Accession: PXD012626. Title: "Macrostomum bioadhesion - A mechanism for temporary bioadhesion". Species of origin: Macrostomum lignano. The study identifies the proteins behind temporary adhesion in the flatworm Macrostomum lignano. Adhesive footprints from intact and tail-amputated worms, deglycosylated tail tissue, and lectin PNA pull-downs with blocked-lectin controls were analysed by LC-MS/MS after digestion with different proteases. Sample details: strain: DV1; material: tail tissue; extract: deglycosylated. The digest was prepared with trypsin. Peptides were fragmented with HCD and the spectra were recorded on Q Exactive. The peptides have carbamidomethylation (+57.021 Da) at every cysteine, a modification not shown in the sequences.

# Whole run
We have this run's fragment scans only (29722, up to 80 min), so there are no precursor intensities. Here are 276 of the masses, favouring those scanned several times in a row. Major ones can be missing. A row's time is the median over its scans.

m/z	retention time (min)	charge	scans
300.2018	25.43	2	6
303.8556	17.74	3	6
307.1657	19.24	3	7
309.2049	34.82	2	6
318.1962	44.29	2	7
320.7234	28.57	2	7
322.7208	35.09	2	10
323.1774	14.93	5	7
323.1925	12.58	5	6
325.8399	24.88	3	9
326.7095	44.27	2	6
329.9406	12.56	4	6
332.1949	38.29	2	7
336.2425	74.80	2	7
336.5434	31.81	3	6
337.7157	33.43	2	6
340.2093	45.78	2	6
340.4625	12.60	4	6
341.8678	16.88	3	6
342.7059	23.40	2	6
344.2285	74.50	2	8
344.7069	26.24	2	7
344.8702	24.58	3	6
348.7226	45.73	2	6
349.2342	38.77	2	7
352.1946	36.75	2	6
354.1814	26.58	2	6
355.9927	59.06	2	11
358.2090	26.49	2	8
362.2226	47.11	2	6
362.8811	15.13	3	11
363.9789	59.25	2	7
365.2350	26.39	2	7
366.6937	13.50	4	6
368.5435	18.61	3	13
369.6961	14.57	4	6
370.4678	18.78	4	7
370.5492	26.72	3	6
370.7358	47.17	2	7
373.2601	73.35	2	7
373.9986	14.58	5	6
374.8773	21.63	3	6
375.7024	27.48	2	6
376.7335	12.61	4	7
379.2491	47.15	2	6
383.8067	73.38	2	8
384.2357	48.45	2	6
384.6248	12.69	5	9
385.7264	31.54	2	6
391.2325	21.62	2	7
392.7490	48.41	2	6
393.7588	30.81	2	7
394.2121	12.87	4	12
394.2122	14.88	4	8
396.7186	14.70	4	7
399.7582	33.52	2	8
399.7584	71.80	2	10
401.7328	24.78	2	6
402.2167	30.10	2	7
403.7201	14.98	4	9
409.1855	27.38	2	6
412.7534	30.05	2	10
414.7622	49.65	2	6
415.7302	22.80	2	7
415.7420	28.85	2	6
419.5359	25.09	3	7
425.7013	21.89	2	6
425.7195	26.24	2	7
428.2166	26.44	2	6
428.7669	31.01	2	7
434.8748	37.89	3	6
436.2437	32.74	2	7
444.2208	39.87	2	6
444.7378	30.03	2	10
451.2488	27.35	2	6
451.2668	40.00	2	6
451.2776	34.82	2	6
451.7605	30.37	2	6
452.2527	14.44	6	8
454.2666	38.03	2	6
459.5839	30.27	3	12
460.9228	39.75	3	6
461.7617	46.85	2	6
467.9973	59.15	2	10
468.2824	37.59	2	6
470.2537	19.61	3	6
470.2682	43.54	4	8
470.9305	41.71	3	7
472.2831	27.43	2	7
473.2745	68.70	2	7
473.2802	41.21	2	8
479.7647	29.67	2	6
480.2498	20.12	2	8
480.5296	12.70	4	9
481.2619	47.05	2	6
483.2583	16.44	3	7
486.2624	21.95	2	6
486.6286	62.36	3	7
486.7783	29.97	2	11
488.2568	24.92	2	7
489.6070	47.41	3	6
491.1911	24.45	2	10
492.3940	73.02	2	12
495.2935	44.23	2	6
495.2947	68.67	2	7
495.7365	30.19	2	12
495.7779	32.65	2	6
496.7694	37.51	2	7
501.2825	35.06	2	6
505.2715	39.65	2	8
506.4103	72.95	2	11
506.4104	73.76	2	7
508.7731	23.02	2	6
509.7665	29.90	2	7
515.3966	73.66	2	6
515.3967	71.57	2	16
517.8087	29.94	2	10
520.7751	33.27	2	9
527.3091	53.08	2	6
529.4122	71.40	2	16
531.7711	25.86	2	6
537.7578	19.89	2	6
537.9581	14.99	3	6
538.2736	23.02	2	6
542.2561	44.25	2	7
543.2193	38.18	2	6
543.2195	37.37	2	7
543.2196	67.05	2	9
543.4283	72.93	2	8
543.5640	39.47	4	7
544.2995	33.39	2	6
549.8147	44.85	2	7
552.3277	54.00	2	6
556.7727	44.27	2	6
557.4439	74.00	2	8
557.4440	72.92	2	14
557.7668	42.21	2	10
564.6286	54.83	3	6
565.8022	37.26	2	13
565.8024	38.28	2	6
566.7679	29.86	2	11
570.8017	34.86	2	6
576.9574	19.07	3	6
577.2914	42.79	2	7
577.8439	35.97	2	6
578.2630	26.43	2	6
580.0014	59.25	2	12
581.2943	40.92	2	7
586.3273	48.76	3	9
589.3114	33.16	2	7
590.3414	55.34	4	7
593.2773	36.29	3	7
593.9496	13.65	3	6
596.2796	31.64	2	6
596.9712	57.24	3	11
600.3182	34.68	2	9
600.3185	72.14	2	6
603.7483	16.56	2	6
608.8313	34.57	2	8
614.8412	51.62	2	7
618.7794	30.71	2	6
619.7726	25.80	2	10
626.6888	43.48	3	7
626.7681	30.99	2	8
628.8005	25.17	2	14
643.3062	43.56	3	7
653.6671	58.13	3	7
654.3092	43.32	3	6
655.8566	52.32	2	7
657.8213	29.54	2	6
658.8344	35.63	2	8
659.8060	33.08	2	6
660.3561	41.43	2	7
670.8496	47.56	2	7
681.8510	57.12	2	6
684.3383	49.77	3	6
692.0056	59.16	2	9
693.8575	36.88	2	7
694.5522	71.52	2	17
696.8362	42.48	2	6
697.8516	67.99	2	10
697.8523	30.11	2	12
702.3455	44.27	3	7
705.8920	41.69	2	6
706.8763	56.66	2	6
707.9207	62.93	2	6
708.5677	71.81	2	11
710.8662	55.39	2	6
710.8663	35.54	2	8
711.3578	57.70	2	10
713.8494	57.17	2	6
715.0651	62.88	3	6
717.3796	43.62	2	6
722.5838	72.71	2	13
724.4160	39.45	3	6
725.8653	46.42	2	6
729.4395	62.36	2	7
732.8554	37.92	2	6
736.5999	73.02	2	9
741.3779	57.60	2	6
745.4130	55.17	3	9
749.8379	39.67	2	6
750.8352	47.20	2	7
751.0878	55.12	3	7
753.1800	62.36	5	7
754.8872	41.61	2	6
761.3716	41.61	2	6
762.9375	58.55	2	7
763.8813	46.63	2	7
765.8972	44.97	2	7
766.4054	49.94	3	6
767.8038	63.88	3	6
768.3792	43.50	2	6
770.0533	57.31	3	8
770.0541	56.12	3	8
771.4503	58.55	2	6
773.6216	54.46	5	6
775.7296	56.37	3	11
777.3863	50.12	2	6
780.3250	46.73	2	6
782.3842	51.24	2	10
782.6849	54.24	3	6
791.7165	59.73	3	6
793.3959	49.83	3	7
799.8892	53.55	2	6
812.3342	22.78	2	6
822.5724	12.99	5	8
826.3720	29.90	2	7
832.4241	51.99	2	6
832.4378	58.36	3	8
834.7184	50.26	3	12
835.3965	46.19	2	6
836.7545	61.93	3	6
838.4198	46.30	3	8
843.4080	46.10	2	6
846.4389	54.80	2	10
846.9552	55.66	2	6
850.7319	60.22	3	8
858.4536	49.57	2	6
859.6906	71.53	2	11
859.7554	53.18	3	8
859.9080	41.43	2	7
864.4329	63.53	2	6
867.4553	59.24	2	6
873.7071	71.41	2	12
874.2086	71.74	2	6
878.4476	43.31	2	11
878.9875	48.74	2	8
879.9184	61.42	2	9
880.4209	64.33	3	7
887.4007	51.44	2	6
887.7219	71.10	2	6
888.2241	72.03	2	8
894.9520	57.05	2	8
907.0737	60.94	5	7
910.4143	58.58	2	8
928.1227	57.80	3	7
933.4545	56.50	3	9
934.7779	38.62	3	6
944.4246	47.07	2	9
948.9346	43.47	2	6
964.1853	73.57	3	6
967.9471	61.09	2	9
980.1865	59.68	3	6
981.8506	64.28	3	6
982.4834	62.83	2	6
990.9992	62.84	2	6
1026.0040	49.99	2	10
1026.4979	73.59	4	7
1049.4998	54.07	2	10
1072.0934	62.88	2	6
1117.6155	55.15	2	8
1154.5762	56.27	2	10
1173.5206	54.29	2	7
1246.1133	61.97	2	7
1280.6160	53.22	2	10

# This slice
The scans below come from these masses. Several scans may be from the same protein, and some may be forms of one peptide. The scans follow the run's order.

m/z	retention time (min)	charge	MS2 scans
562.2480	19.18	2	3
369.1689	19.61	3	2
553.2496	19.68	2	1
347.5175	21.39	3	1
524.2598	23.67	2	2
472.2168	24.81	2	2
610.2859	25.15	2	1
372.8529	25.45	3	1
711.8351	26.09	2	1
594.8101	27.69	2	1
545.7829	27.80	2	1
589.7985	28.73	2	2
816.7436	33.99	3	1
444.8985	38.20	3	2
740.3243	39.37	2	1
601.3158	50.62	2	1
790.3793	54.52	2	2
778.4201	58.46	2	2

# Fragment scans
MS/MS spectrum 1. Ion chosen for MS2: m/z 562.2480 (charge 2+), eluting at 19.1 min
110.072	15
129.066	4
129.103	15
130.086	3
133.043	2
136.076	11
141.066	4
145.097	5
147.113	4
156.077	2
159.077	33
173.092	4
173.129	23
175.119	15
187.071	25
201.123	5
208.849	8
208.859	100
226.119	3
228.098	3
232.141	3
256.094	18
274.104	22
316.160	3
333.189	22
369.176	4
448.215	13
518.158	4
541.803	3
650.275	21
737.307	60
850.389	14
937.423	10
Fragment annotation:
- y1 +R, 175.12
- y2 +G, 232.14
- y3 +T, 333.19
- y4 +D, 448.22
- y6 +SD, 650.28
- y7 +S, 737.31
- y8 +L, 850.39
- y9 +S, 937.42
- b2 +DA, 187.07
- b3 +S, 274.10
- y3-NH3, 316.16
- b3-H2O, 256.09
- b4-H2O, 369.18
- a2, 159.08
- internal SL-CO, 173.13
- internal SL, 201.12
Possible peptides:
1. DASLSSDDTGR (prob. 0.99)
Source protein: SH3 domain-containing protein (BOX15_Mlig018154g1, A0A267GU25)

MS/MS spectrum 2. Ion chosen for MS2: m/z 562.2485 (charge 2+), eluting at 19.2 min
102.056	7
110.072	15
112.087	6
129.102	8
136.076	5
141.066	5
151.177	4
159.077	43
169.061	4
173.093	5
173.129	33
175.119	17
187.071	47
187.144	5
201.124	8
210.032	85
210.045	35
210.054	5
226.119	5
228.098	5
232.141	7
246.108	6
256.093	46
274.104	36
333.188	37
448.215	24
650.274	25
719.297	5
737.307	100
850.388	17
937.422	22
The same precursor as scan 1 and at about the same time. Recurring here: that scan's y1, y2, y3, y4, y6, y7, y8 and y9.
Fragment annotation:
- y1 +R, 175.12
- y2 +G, 232.14
- y3 +T, 333.19
- y4 +D, 448.22
- y6 +SD, 650.27
- y7 +S, 737.31
- y8 +L, 850.39
- y9 +S, 937.42
- b2 +DA, 187.07
- b3 +S, 274.10
- y7-H2O, 719.30
- b2-H2O, 169.06
- b3-H2O, 256.09
- a2, 159.08
- a3, 246.11
- internal SL-CO, 173.13
- internal SL, 201.12
- immonium R-NH3, 112.09
Possible peptides:
1. DASLSSDDTGR (prob. 0.99)
Source protein: SH3 domain-containing protein (BOX15_Mlig018154g1, A0A267GU25)

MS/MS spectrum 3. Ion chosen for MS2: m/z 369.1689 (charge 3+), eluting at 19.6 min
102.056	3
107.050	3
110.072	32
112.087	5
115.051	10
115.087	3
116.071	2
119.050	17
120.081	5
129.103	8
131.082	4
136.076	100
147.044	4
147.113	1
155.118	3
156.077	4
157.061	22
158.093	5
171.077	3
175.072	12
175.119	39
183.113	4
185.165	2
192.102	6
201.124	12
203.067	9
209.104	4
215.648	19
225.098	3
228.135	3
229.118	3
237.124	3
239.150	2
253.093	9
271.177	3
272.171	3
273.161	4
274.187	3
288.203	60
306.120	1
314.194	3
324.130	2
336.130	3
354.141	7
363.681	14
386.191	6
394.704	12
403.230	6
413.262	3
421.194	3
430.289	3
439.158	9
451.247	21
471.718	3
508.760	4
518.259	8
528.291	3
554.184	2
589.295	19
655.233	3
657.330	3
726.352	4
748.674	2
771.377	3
Fragment annotation:
- y1 +R, 175.12
- y2 +L, 288.20
- y3 +D, 403.23
- y4 +D, 518.26
- y5 +A, 589.30
- y6 +H, 726.35
- y6++, 363.68
- y7++ +D, 421.19
- y8++ +T, 471.72
- y1-NH3, 158.09
- y2-NH3, 271.18
- a2, 237.12
- internal DL-CO, 201.12
- internal HA, 209.10
- internal DH-CO, 225.10
- internal DL, 229.12
- internal DH, 253.09
- internal DHA, 324.13
- internal TDH-H2O, 336.13
- internal TDH, 354.14
- internal DHAD, 439.16
- immonium H, 110.07
- immonium R-NH3, 112.09
- immonium Y, 136.08
Possible peptides:
1. YTDHADDLR (prob. 0.99)
Source protein: SH3 domain-containing protein (BOX15_Mlig018154g1, A0A267GU25)

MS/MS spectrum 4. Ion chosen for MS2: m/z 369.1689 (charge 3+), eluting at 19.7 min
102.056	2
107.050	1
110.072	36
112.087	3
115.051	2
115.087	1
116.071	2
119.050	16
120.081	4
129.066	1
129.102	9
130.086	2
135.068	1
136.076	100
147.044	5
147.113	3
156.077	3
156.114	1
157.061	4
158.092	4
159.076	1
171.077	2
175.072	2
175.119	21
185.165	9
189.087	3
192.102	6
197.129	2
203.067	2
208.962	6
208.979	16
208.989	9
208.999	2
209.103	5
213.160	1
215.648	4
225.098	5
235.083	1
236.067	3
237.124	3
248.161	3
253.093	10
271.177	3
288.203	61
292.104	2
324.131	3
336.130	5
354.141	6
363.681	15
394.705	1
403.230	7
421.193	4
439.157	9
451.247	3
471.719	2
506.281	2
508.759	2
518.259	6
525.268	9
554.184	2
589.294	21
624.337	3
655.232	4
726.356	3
Same precursor as scan 3 and at about the same time. Recurring here: scan 3's y2, y3, y4, y5, y6, y6++, y7++ and y8++.
Fragment annotation:
- y1 +R, 175.12
- y2 +L, 288.20
- y3 +D, 403.23
- y4 +D, 518.26
- y5 +A, 589.29
- y6 +H, 726.36
- y6++, 363.68
- y7++ +D, 421.19
- y8++ +T, 471.72
- y1-NH3, 158.09
- y2-NH3, 271.18
- a2, 237.12
- internal HA, 209.10
- internal DH-CO, 225.10
- internal DH, 253.09
- internal DHA, 324.13
- internal TDH-H2O, 336.13
- internal TDH, 354.14
- internal DHAD, 439.16
- immonium H, 110.07
- immonium R-NH3, 112.09
- immonium Y, 136.08
Possible peptides:
1. YTDHADDLR (prob. 0.99)
Source protein: SH3 domain-containing protein (BOX15_Mlig018154g1, A0A267GU25)

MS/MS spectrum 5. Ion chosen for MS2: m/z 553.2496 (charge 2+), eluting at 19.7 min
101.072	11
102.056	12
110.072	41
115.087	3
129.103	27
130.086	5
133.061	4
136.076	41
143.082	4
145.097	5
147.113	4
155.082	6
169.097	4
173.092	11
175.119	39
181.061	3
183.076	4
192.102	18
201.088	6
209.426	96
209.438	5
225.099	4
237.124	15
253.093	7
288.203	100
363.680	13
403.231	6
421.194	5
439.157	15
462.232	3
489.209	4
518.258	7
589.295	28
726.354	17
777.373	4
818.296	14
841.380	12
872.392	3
Same neutral mass as scan 3, at another charge and at about the same time. Shared peaks include scan 3's y1, y2, y3, y4, y5, y6, y6++ and y7++.
Fragment annotation:
- y1 +R, 175.12
- y2 +L, 288.20
- y3 +D, 403.23
- y4 +D, 518.26
- y5 +A, 589.30
- y6 +H, 726.35
- y6++, 363.68
- y7 +D, 841.38
- y7++, 421.19
- b7, 818.30
- a2, 237.12
- internal DH-CO, 225.10
- internal DH, 253.09
- internal DHAD, 439.16
- immonium H, 110.07
- immonium Y, 136.08
Possible peptides:
1. YTDHADDLR (prob. 0.99)
Source protein: SH3 domain-containing protein (BOX15_Mlig018154g1, A0A267GU25)

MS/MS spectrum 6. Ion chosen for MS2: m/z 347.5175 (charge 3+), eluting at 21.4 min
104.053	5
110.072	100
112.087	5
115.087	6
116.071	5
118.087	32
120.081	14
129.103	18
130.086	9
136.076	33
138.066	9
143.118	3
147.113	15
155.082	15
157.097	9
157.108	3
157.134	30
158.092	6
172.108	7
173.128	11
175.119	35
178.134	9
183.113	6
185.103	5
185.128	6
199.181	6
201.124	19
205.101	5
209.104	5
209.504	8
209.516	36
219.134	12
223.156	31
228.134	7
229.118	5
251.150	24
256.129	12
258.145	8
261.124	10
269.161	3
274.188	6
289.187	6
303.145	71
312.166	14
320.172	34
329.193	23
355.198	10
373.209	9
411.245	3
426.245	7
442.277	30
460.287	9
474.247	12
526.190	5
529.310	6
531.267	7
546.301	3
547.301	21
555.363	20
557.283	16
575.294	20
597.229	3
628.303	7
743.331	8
Fragment annotation:
- y1 +K, 147.11
- y3 +AA, 289.19
- y4 +H, 426.25
- y6 +SD, 628.30
- y7 +D, 743.33
- b2 +AL, 185.13
- y1-H2O, 129.10
- y1-NH3, 130.09
- y2-NH3, 201.12
- a2, 157.13
- immonium H, 110.07
Possible peptides:
1. ALLDSDHAAK (prob. 0.85)
Source protein: SH3 domain-containing protein (BOX15_Mlig018154g1, A0A267GU25)

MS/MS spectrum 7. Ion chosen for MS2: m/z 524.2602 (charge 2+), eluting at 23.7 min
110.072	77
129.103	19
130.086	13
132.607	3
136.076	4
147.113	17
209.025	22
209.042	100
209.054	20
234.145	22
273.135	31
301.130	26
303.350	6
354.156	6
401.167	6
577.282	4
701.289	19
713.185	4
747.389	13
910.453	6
Fragment annotation:
- y1 +K, 147.11
- y2 +S, 234.15
- y5 +DDI, 577.28
- y7 +AV, 747.39
- y8 +Y, 910.45
- b2 +HY, 301.13
- b6, 701.29
- y1-H2O, 129.10
- y1-NH3, 130.09
- b3-H2O, 354.16
- a2, 273.14
- internal AVDD, 401.17
- immonium H, 110.07
- immonium Y, 136.08
Possible peptides:
1. HYAVDDISK (prob. 0.99)
Source protein: SH3 domain-containing protein (BOX15_Mlig018154g1, A0A267GU25)

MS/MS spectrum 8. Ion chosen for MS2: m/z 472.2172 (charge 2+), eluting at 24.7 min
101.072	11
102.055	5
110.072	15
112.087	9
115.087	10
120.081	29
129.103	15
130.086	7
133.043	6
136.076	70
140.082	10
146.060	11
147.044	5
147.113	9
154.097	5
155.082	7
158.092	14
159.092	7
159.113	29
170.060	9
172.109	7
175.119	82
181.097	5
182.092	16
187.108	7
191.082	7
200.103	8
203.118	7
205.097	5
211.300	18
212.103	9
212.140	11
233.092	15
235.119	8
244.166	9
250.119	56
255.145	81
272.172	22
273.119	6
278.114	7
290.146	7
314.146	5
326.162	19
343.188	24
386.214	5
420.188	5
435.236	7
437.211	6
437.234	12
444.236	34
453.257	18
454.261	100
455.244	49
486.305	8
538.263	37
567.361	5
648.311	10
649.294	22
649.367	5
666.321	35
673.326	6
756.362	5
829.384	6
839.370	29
Fragment annotation:
- y1 +R, 175.12
- y2 +D, 290.15
- y3 +F, 437.21
- y4 +T, 538.26
- y5 +Q, 666.32
- y6 +Y, 829.38
- b2 +NY, 278.11
- y1-NH3, 158.09
- y2-NH3, 273.12
- y3-NH3, 420.19
- y5-H2O, 648.31
- y5-NH3, 649.29
- a2, 250.12
- immonium Q, 101.07
- immonium R-NH3, 112.09
- immonium F, 120.08
- immonium Y, 136.08
Possible peptides:
1. NYQTFDR (prob. 0.99)
Source protein: SH3 domain-containing protein (BOX15_Mlig018154g1, A0A267GU25)

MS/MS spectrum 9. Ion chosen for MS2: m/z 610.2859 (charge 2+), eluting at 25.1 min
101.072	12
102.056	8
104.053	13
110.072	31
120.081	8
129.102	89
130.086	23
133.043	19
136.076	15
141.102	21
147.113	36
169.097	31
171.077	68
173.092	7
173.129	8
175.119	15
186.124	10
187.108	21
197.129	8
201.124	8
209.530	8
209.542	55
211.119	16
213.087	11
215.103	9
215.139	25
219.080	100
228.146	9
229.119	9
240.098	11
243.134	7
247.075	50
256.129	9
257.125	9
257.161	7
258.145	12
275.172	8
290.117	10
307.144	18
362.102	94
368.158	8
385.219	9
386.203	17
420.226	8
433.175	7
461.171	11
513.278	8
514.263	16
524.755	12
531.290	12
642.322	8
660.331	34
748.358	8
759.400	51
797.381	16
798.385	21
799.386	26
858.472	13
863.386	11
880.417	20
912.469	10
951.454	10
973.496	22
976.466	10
Fragment annotation:
- y1 +K, 147.11
- y2 +Q, 275.17
- y4 +QQ, 531.29
- y5 +E, 660.33
- y6 +V, 759.40
- y7 +V, 858.47
- y8 +D, 973.50
- b2 +DM, 247.08
- b3 +D, 362.10
- b4 +V, 461.17
- y1-H2O, 129.10
- y1-NH3, 130.09
- y2-H2O, 257.16
- y2-NH3, 258.15
- y3-H2O, 385.22
- y3-NH3, 386.20
- y4-H2O, 513.28
- y4-NH3, 514.26
- y5-H2O, 642.32
- a2, 219.08
- a4, 433.18
- internal DV-CO, 187.11
- internal VE-CO, 201.12
- internal DV, 215.10
- internal VE, 229.12
- internal QQ, 257.13
- immonium Q, 101.07
- immonium E, 102.06
- immonium M, 104.05
Possible peptides:
1. DMDVVEQQQK (prob. 0.99)
Source protein: SH3 domain-containing protein (BOX15_Mlig018154g1, A0A267GU25)

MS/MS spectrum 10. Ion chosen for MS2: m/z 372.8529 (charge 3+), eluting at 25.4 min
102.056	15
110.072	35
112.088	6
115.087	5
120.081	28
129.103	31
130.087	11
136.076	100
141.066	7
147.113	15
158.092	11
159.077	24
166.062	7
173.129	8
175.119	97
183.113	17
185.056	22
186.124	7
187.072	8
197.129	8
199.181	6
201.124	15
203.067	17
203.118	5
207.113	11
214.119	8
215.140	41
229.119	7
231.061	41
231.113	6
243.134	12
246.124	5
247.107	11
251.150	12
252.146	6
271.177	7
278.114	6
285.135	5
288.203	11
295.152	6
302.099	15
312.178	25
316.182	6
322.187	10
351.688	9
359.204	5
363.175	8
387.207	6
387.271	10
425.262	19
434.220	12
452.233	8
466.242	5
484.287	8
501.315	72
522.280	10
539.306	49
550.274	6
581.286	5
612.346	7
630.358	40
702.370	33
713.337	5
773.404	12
Fragment annotation:
- y1 +R, 175.12
- y2 +H, 312.18
- y3 +L, 425.26
- y4 +N, 539.31
- y5 +Y, 702.37
- y5++, 351.69
- y6 +A, 773.40
- y6++, 387.21
- b2 +LD, 229.12
- y1-NH3, 158.09
- y2-NH3, 295.15
- y4-NH3, 522.28
- a2, 201.12
- internal DDA, 302.10
- immonium H, 110.07
- immonium R-NH3, 112.09
- immonium Y, 136.08
Possible peptides:
1. LDDAYNLHR (prob. 0.99)
Source protein: SH3 domain-containing protein (BOX15_Mlig018154g1, A0A267GU25)

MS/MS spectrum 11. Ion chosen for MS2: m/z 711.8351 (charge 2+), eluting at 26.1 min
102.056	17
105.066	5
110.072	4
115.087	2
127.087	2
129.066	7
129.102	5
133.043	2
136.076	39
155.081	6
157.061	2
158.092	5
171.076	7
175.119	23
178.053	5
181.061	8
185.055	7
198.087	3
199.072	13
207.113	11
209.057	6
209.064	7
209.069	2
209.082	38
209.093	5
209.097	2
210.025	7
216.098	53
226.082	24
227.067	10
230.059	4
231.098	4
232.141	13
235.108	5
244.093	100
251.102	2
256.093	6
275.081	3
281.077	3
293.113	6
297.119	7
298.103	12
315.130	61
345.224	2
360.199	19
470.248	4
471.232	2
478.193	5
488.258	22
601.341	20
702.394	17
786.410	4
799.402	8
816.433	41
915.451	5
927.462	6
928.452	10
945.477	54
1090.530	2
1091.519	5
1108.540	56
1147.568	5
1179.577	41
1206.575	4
Fragment annotation:
- y1 +R, 175.12
- y2 +G, 232.14
- y3 +Q, 360.20
- y4 +Q, 488.26
- y5 +L, 601.34
- y6 +T, 702.39
- y7 +N, 816.43
- y8 +E, 945.48
- y9 +Y, 1108.54
- y10 +A, 1179.58
- b2 +NE, 244.09
- b3 +A, 315.13
- b4 +Y, 478.19
- y1-NH3, 158.09
- y4-H2O, 470.25
- y4-NH3, 471.23
- y7-NH3, 799.40
- y8-H2O, 927.46
- y8-NH3, 928.45
- y9-H2O, 1090.53
- y9-NH3, 1091.52
- b2-H2O, 226.08
- b2-NH3, 227.07
- b3-H2O, 297.12
- b3-NH3, 298.10
- a2, 216.10
- internal AY-CO, 207.11
- internal AY, 235.11
- internal YE, 293.11
- immonium E, 102.06
- immonium Y, 136.08
Possible peptides:
1. NEAYENTLQQGR (prob. 0.99)
Source protein: SH3 domain-containing protein (BOX15_Mlig018154g1, A0A267GU25)

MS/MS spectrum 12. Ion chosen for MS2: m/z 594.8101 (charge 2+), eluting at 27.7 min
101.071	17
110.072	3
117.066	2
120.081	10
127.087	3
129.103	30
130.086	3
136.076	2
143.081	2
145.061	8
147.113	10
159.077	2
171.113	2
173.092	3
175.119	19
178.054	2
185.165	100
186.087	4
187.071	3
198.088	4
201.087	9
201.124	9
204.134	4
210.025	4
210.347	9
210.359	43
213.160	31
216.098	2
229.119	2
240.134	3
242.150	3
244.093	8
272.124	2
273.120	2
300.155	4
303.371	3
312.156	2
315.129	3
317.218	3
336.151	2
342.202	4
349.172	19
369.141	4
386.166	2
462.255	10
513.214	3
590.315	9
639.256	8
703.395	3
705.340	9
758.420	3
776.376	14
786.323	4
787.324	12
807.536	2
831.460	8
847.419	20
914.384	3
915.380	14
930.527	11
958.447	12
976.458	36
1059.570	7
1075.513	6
Fragment annotation:
- y1 +K, 147.11
- y3 +SD, 349.17
- y4 +L, 462.26
- y5 +Q, 590.32
- y6 +D, 705.34
- y7 +A, 776.38
- y8 +A, 847.42
- y9 +E, 976.46
- b2 +LV, 213.16
- b3 +E, 342.20
- y1-H2O, 129.10
- y1-NH3, 130.09
- y9-H2O, 958.45
- a2, 185.17
- internal AA, 143.08
- internal AD-CO, 159.08
- internal EA-CO, 173.09
- internal AD, 187.07
- internal EA, 201.09
- internal LS, 201.12
- internal DQ-CO, 216.10
- internal VE, 229.12
- internal QL, 242.15
- internal DQ, 244.09
- internal EAA, 272.12
- internal VEA, 300.16
- internal ADQ, 315.13
- internal AADQ, 386.17
- immonium Q, 101.07
Possible peptides:
1. LVEAADQLSDK (prob. 0.99)
Source protein: SH3 domain-containing protein (BOX15_Mlig018154g1, A0A267GU25)

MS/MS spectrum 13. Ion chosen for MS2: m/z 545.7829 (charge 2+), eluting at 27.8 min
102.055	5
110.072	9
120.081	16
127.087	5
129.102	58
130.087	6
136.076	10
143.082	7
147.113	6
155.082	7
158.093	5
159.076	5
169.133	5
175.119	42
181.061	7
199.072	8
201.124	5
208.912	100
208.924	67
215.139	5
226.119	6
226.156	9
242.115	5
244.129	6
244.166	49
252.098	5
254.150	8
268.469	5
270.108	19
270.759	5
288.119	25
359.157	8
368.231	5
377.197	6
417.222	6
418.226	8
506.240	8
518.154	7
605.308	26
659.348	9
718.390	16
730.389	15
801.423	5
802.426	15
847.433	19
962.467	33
Fragment annotation:
- y1 +R, 175.12
- y3 +AM, 377.20
- y4 +E, 506.24
- y5 +V, 605.31
- y6 +L, 718.39
- y7 +E, 847.43
- y8 +D, 962.47
- b2 +KD, 244.13
- y1-NH3, 158.09
- b2-H2O, 226.12
- immonium E, 102.06
Possible peptides:
1. KDELVEAMR (prob. 0.99)
Source protein: SH3 domain-containing protein (BOX15_Mlig018154g1, A0A267GU25)

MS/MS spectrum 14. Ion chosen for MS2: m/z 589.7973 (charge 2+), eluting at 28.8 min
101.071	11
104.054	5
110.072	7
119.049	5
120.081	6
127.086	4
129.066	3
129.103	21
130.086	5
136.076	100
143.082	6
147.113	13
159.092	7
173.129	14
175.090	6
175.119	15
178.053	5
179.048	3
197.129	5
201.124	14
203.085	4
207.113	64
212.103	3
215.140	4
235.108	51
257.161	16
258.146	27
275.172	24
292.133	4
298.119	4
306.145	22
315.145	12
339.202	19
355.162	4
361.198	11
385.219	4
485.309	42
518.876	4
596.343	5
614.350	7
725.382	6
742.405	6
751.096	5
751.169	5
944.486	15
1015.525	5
Fragment annotation:
- y1 +K, 147.11
- y2 +Q, 275.17
- y4 +PL, 485.31
- y5 +E, 614.35
- y6 +Q, 742.41
- y8 +AM, 944.49
- y9 +A, 1015.53
- b2 +YA, 235.11
- b3 +A, 306.15
- y1-H2O, 129.10
- y1-NH3, 130.09
- y2-H2O, 257.16
- y2-NH3, 258.15
- y5-H2O, 596.34
- y6-NH3, 725.38
- a2, 207.11
- internal AA, 143.08
- internal AM-CO, 175.09
- internal AM, 203.09
- internal PLQ, 339.20
- internal QEP, 355.16
- immonium Q, 101.07
- immonium M, 104.05
- immonium Y, 136.08
Possible peptides:
1. YAAMQEPLQK (prob. 0.99)
Source protein: a variant or close relative of SH3 domain-containing protein (BOX15_Mlig018154g1, A0A267GU25)

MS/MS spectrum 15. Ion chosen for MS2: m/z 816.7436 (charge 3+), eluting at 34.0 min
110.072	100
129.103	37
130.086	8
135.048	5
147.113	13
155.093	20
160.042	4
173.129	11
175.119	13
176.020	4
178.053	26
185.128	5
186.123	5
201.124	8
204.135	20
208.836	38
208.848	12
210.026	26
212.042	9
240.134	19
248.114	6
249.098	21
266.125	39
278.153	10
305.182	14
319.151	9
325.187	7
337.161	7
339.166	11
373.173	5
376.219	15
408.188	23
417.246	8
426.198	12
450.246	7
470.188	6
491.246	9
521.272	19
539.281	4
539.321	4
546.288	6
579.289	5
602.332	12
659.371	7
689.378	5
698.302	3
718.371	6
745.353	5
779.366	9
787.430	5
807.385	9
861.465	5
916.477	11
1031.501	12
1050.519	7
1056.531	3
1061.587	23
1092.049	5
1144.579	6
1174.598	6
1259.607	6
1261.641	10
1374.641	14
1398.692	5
Fragment annotation:
- y1 +K, 147.11
- y2 +G, 204.14
- y3 +T, 305.18
- y4 +A, 376.22
- y5 +D, 491.25
- y7 +NL, 718.37
- y11, 1174.60
- y12 +S, 1261.64
- y13 +H, 1398.69
- y20++, 1056.53
- y21++ +A, 1092.05
- b2 +HQ, 266.13
- b3 +A, 337.16
- b4 +I, 450.25
- b5 +E, 579.29
- b7 +AE, 779.37
- b10 +VTA, 1050.52
- b14++, 745.35
- y1-H2O, 129.10
- y1-NH3, 130.09
- y2-H2O, 186.12
- b2-H2O, 248.11
- b2-NH3, 249.10
- b3-H2O, 319.15
- internal VT-CO, 173.13
- internal AI, 185.13
- internal VT, 201.12
- immonium H, 110.07
Possible peptides:
1. HQAIEAEVTAHSNTLQNLDATGK (prob. 0.99)
Source protein: SH3 domain-containing protein (BOX15_Mlig018154g1, A0A267GU25)

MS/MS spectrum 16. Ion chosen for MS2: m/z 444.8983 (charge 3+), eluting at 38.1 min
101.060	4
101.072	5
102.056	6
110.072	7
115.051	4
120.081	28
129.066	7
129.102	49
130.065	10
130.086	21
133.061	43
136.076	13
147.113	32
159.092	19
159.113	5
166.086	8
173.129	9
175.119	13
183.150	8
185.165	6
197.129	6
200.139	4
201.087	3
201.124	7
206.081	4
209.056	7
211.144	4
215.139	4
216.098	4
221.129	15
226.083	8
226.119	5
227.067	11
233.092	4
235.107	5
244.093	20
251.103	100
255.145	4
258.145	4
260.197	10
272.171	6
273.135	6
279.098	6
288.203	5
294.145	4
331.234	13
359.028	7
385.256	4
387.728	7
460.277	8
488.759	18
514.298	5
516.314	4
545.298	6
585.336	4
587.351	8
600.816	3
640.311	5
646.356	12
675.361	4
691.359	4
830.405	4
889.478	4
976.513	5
Fragment annotation:
- y1 +K, 147.11
- y2 +L, 260.20
- y3 +A, 331.23
- y4 +E, 460.28
- y5 +W, 646.36
- y6++ +K, 387.73
- y7 +D, 889.48
- y8 +S, 976.51
- y8++, 488.76
- y9++ +L, 545.30
- b2 +DQ, 244.09
- y1-H2O, 129.10
- y1-NH3, 130.09
- y10-NH3++, 600.82
- b2-H2O, 226.08
- b2-NH3, 227.07
- a2, 216.10
- immonium Q, 101.07
- immonium E, 102.06
- immonium W, 159.09
Possible peptides:
1. DQLSDKWEALK (prob. 0.99)
Source protein: SH3 domain-containing protein (BOX15_Mlig018154g1, A0A267GU25)

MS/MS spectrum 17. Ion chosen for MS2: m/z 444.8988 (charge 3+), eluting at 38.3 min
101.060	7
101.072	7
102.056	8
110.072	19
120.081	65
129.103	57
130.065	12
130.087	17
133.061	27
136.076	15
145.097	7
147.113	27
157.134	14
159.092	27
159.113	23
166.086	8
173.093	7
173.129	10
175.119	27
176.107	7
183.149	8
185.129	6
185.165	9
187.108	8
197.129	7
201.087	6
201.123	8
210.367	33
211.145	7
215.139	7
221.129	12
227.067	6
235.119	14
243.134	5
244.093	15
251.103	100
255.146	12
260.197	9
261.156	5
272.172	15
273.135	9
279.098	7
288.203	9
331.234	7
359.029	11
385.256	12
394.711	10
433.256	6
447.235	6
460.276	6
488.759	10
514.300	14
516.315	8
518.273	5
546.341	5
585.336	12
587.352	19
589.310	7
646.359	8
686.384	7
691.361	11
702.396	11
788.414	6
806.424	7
The same precursor as scan 16 and at about the same time. Shared peaks include that scan's b2, y1, y2, y3, y4, y5 and y8++.
Fragment annotation:
- y1 +K, 147.11
- y2 +L, 260.20
- y3 +A, 331.23
- y4 +E, 460.28
- y5 +W, 646.36
- y8++ +SDK, 488.76
- b2 +DQ, 244.09
- y1-H2O, 129.10
- y1-NH3, 130.09
- b2-NH3, 227.07
- immonium Q, 101.07
- immonium E, 102.06
- immonium W, 159.09
Possible peptides:
1. DQLSDKWEALK (prob. 0.90)
Source protein: SH3 domain-containing protein (BOX15_Mlig018154g1, A0A267GU25)

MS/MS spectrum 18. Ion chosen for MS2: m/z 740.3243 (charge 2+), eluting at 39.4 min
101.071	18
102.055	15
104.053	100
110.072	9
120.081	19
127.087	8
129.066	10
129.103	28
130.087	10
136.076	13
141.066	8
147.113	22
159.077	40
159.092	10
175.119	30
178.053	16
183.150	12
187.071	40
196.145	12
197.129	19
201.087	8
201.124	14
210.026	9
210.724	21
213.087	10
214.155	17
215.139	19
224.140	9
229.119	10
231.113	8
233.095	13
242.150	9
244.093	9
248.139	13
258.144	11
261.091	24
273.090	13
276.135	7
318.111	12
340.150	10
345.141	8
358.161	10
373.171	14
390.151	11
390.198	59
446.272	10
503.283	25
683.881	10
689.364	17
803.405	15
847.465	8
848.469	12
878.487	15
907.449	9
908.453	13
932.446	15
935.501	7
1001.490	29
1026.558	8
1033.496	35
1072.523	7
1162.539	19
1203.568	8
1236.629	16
Fragment annotation:
- y1 +K, 147.11
- y3 +NE, 390.20
- y4 +I, 503.28
- y5 +W, 689.36
- y6 +N, 803.41
- y7 +E, 932.45
- y8 +T, 1033.50
- y9 +E, 1162.54
- b2 +DA, 187.07
- b3 +M, 318.11
- y1-H2O, 129.10
- y1-NH3, 130.09
- y2-H2O, 258.14
- y3-NH3, 373.17
- a2, 159.08
- internal ME-CO, 233.10
- internal EN, 244.09
- internal ME, 261.09
- internal TEN, 345.14
- immonium E, 102.06
- immonium M, 104.05
- immonium W, 159.09
Possible peptides:
1. DAMETENWINEK (prob. 0.99)
Source protein: SH3 domain-containing protein (BOX15_Mlig018154g1, A0A267GU25)

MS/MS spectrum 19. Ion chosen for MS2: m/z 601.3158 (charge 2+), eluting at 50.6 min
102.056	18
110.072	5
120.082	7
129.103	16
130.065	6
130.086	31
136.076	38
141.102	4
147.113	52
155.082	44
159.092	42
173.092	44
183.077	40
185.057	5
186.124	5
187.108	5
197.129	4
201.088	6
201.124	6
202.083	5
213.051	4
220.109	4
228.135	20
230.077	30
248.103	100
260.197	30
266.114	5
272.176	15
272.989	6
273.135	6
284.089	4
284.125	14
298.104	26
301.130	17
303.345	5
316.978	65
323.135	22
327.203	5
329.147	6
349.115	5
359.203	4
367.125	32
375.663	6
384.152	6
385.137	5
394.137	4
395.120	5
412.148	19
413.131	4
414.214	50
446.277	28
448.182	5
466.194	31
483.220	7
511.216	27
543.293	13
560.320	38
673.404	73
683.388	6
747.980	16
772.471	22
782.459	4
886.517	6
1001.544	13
Fragment annotation:
- y1 +K, 147.11
- y2 +I, 260.20
- y3 +W, 446.28
- y4 +N, 560.32
- y5 +L, 673.40
- y6 +V, 772.47
- y7 +N, 886.52
- y8 +D, 1001.54
- b2 +EA, 201.09
- y1-H2O, 129.10
- y1-NH3, 130.09
- y4-NH3, 543.29
- b2-H2O, 183.08
- b3-H2O, 298.10
- b4-H2O, 412.15
- b4-NH3, 413.13
- b5-H2O, 511.22
- a1, 102.06
- a2, 173.09
- internal DN-CO, 202.08
- internal LN, 228.14
- internal DN, 230.08
- internal NW-CO, 273.14
- internal NW, 301.13
- internal NVL, 327.20
- internal DNV, 329.15
- internal LNW, 414.21
- immonium W, 159.09
Possible peptides:
1. EADNVLNWIK (prob. 0.99)
Source protein: SH3 domain-containing protein (BOX15_Mlig018154g1, A0A267GU25)

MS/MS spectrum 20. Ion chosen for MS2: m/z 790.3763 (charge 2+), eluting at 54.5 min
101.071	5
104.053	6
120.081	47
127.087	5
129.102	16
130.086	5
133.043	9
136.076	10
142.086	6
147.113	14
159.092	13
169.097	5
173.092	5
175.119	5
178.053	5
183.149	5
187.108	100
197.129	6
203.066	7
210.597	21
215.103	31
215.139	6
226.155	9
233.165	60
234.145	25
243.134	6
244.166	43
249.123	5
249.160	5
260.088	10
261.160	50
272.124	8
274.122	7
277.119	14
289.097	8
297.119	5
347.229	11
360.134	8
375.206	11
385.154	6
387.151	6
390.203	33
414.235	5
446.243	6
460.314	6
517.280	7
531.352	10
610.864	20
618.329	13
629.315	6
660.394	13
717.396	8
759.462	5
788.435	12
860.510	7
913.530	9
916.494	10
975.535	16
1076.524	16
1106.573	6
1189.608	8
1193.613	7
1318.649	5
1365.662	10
Fragment annotation:
- y1 +K, 147.11
- y2 +S, 234.15
- y3 +I, 347.23
- y4 +L, 460.31
- y5 +A, 531.35
- y6 +E, 660.39
- y7 +V, 759.46
- y8 +T, 860.51
- y9 +D, 975.54
- y10 +M, 1106.57
- y11 +S, 1193.61
- y13 +GD, 1365.66
- b2 +DV, 215.10
- b3 +G, 272.12
- b4 +D, 387.15
- y1-H2O, 129.10
- y1-NH3, 130.09
- a2, 187.11
- internal GDS, 260.09
- immonium M, 104.05
Possible peptides:
1. DVGDSMDTVEALISK (prob. 0.90)
Source protein: SH3 domain-containing protein (BOX15_Mlig018154g1, A0A267GU25)
Likely interfering peptide: LFELCQAVTAAMPK, charge 2, m/z 789.91; its peaks: y2 244.17, b2 261.16, y3 375.21, b3 390.20, y4 446.24, y5 517.28, y6 618.33, y7 717.40, y8 788.44, y9 916.49, y10 1076.52, y11 1189.61, y12 1318.65

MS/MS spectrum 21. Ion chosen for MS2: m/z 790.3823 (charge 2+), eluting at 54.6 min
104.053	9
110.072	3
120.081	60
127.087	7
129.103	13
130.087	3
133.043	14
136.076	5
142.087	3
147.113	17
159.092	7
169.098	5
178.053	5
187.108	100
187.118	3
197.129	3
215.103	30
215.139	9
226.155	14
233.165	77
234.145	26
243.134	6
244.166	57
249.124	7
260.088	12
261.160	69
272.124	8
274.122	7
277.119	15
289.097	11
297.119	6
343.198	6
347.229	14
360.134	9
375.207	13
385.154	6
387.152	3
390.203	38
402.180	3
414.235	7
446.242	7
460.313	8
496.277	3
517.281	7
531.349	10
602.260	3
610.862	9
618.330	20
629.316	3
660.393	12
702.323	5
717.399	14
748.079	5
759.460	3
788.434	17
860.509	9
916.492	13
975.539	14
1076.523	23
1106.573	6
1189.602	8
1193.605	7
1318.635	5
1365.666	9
Same precursor as scan 20 and at about the same time. The peaks in common include that scan's y5, y6, y7, y8, y9, y10, y11 and y13.
Fragment annotation:
- y1 +K, 147.11
- y2 +S, 234.15
- y3 +I, 347.23
- y4 +L, 460.31
- y5 +A, 531.35
- y6 +E, 660.39
- y7 +V, 759.46
- y8 +T, 860.51
- y9 +D, 975.54
- y10 +M, 1106.57
- y11 +S, 1193.61
- y13 +GD, 1365.67
- b2 +DV, 215.10
- b3 +G, 272.12
- b4 +D, 387.15
- y1-H2O, 129.10
- y1-NH3, 130.09
- a2, 187.11
- internal GDS, 260.09
- immonium M, 104.05
Possible peptides:
1. DVGDSMDTVEALISK (prob. 0.99)
Source protein: SH3 domain-containing protein (BOX15_Mlig018154g1, A0A267GU25)
Likely interfering peptide: LFELCQAVTAAMPK, charge 2, m/z 789.91; its peaks: y2 244.17, b2 261.16, y3 375.21, b3 390.20, y4 446.24, y5 517.28, y6 618.33, y7 717.40, y8 788.43, y9 916.49, y10 1076.52, y11 1189.60

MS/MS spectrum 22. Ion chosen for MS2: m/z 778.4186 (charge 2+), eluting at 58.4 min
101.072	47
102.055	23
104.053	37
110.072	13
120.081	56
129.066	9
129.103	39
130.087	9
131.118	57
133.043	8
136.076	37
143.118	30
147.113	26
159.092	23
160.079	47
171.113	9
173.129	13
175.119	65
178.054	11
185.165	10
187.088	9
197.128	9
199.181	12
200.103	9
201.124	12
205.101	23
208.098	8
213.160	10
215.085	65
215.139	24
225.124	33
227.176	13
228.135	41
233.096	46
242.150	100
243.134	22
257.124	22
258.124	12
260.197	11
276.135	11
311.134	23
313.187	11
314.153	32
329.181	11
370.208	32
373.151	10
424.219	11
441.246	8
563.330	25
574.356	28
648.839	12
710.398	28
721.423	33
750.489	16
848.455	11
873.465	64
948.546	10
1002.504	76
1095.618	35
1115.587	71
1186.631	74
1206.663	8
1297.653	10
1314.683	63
Fragment annotation:
- y1 +R, 175.12
- y4 +QFL, 563.33
- y5 +F, 710.40
- y6 +Y, 873.47
- y7 +E, 1002.50
- y8 +L, 1115.59
- y9 +A, 1186.63
- y10 +Q, 1314.68
- b2 +LQ, 242.15
- b3 +Q, 370.21
- b4 +A, 441.25
- y10-NH3, 1297.65
- y10-H2O++, 648.84
- b2-NH3, 225.12
- b4-NH3, 424.22
- internal QA, 200.10
- internal LE-CO, 215.14
- internal LE, 243.13
- internal QQ, 257.12
- internal FQ, 276.14
- internal QAL, 313.19
- immonium Q, 101.07
- immonium E, 102.06
- immonium F, 120.08
- immonium Y, 136.08
Possible peptides:
1. LQQALEYFQFLR (prob. 0.99)
Source protein: SH3 domain-containing protein (BOX15_Mlig018154g1, A0A267GU25)

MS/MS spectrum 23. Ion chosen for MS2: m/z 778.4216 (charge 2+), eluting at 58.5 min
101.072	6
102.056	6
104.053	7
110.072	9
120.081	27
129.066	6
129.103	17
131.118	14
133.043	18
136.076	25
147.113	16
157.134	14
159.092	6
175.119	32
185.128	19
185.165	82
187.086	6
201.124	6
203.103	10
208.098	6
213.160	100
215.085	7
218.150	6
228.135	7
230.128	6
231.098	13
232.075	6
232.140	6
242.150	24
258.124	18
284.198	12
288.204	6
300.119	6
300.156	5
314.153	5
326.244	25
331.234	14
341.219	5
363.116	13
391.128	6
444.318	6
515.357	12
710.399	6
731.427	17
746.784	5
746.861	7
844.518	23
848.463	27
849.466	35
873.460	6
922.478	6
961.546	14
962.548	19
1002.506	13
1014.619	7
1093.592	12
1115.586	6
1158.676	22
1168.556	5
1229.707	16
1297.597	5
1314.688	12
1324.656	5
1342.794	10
The same precursor as scan 22 and at about the same time. The peaks in common include scan 22's b2, y1, y5, y6, y7, y8 and y10.
Fragment annotation:
- y1 +R, 175.12
- y2 +L, 288.20
- y5 +FQF, 710.40
- y6 +Y, 873.46
- y7 +E, 1002.51
- y8 +L, 1115.59
- y10 +QA, 1314.69
- b2 +LQ, 242.15
- immonium Q, 101.07
- immonium E, 102.06
- immonium F, 120.08
- immonium Y, 136.08
Possible peptides:
1. LQQALEYFQFLR (prob. 0.99)
Source protein: SH3 domain-containing protein (BOX15_Mlig018154g1, A0A267GU25)
Likely interfering peptide: IVLAGSGLLTDALLAK, charge 2, m/z 777.98; its peaks: y1 147.11, b2 213.16, y2 218.15, b3 326.24, y3 331.23, y4 444.32, y5 515.36, y7 731.43, y8 844.52, y10 1014.62, y12 1158.68, y13 1229.71, y14 1342.79

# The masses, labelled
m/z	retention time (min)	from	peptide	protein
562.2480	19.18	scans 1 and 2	DASLSSDDTGR	SH3 domain-containing protein (A0A267GU25)
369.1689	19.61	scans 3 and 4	YTDHADDLR	SH3 domain-containing protein (A0A267GU25)
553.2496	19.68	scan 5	YTDHADDLR	SH3 domain-containing protein (A0A267GU25)
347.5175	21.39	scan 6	ALLDSDHAAK	SH3 domain-containing protein (A0A267GU25)
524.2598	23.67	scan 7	HYAVDDISK	SH3 domain-containing protein (A0A267GU25)
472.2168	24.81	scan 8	NYQTFDR	SH3 domain-containing protein (A0A267GU25)
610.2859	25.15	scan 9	DMDVVEQQQK	SH3 domain-containing protein (A0A267GU25)
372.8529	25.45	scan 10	LDDAYNLHR	SH3 domain-containing protein (A0A267GU25)
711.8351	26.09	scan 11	NEAYENTLQQGR	SH3 domain-containing protein (A0A267GU25)
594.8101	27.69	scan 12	LVEAADQLSDK	SH3 domain-containing protein (A0A267GU25)
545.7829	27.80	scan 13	KDELVEAMR	SH3 domain-containing protein (A0A267GU25)
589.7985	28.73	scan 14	YAAMQEPLQK	a variant or close relative of SH3 domain-containing protein (A0A267GU25)
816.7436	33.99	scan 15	HQAIEAEVTAHSNTLQNLDATGK	SH3 domain-containing protein (A0A267GU25)
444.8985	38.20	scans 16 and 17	DQLSDKWEALK	SH3 domain-containing protein (A0A267GU25)
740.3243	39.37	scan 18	DAMETENWINEK	SH3 domain-containing protein (A0A267GU25)
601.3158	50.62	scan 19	EADNVLNWIK	SH3 domain-containing protein (A0A267GU25)
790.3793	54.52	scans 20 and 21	DVGDSMDTVEALISK	SH3 domain-containing protein (A0A267GU25)
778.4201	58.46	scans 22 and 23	LQQALEYFQFLR	SH3 domain-containing protein (A0A267GU25)

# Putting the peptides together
- Scans 1, 2, 3, 4, 5, 6, 7, 8, 9, 10, 11, 12, 13, 14, 15, 16, 17, 18, 19, 20, 21, 22 and 23: 17 peptides of SH3 domain-containing protein (BOX15_Mlig018154g1, A0A267GU25) or of its close relatives.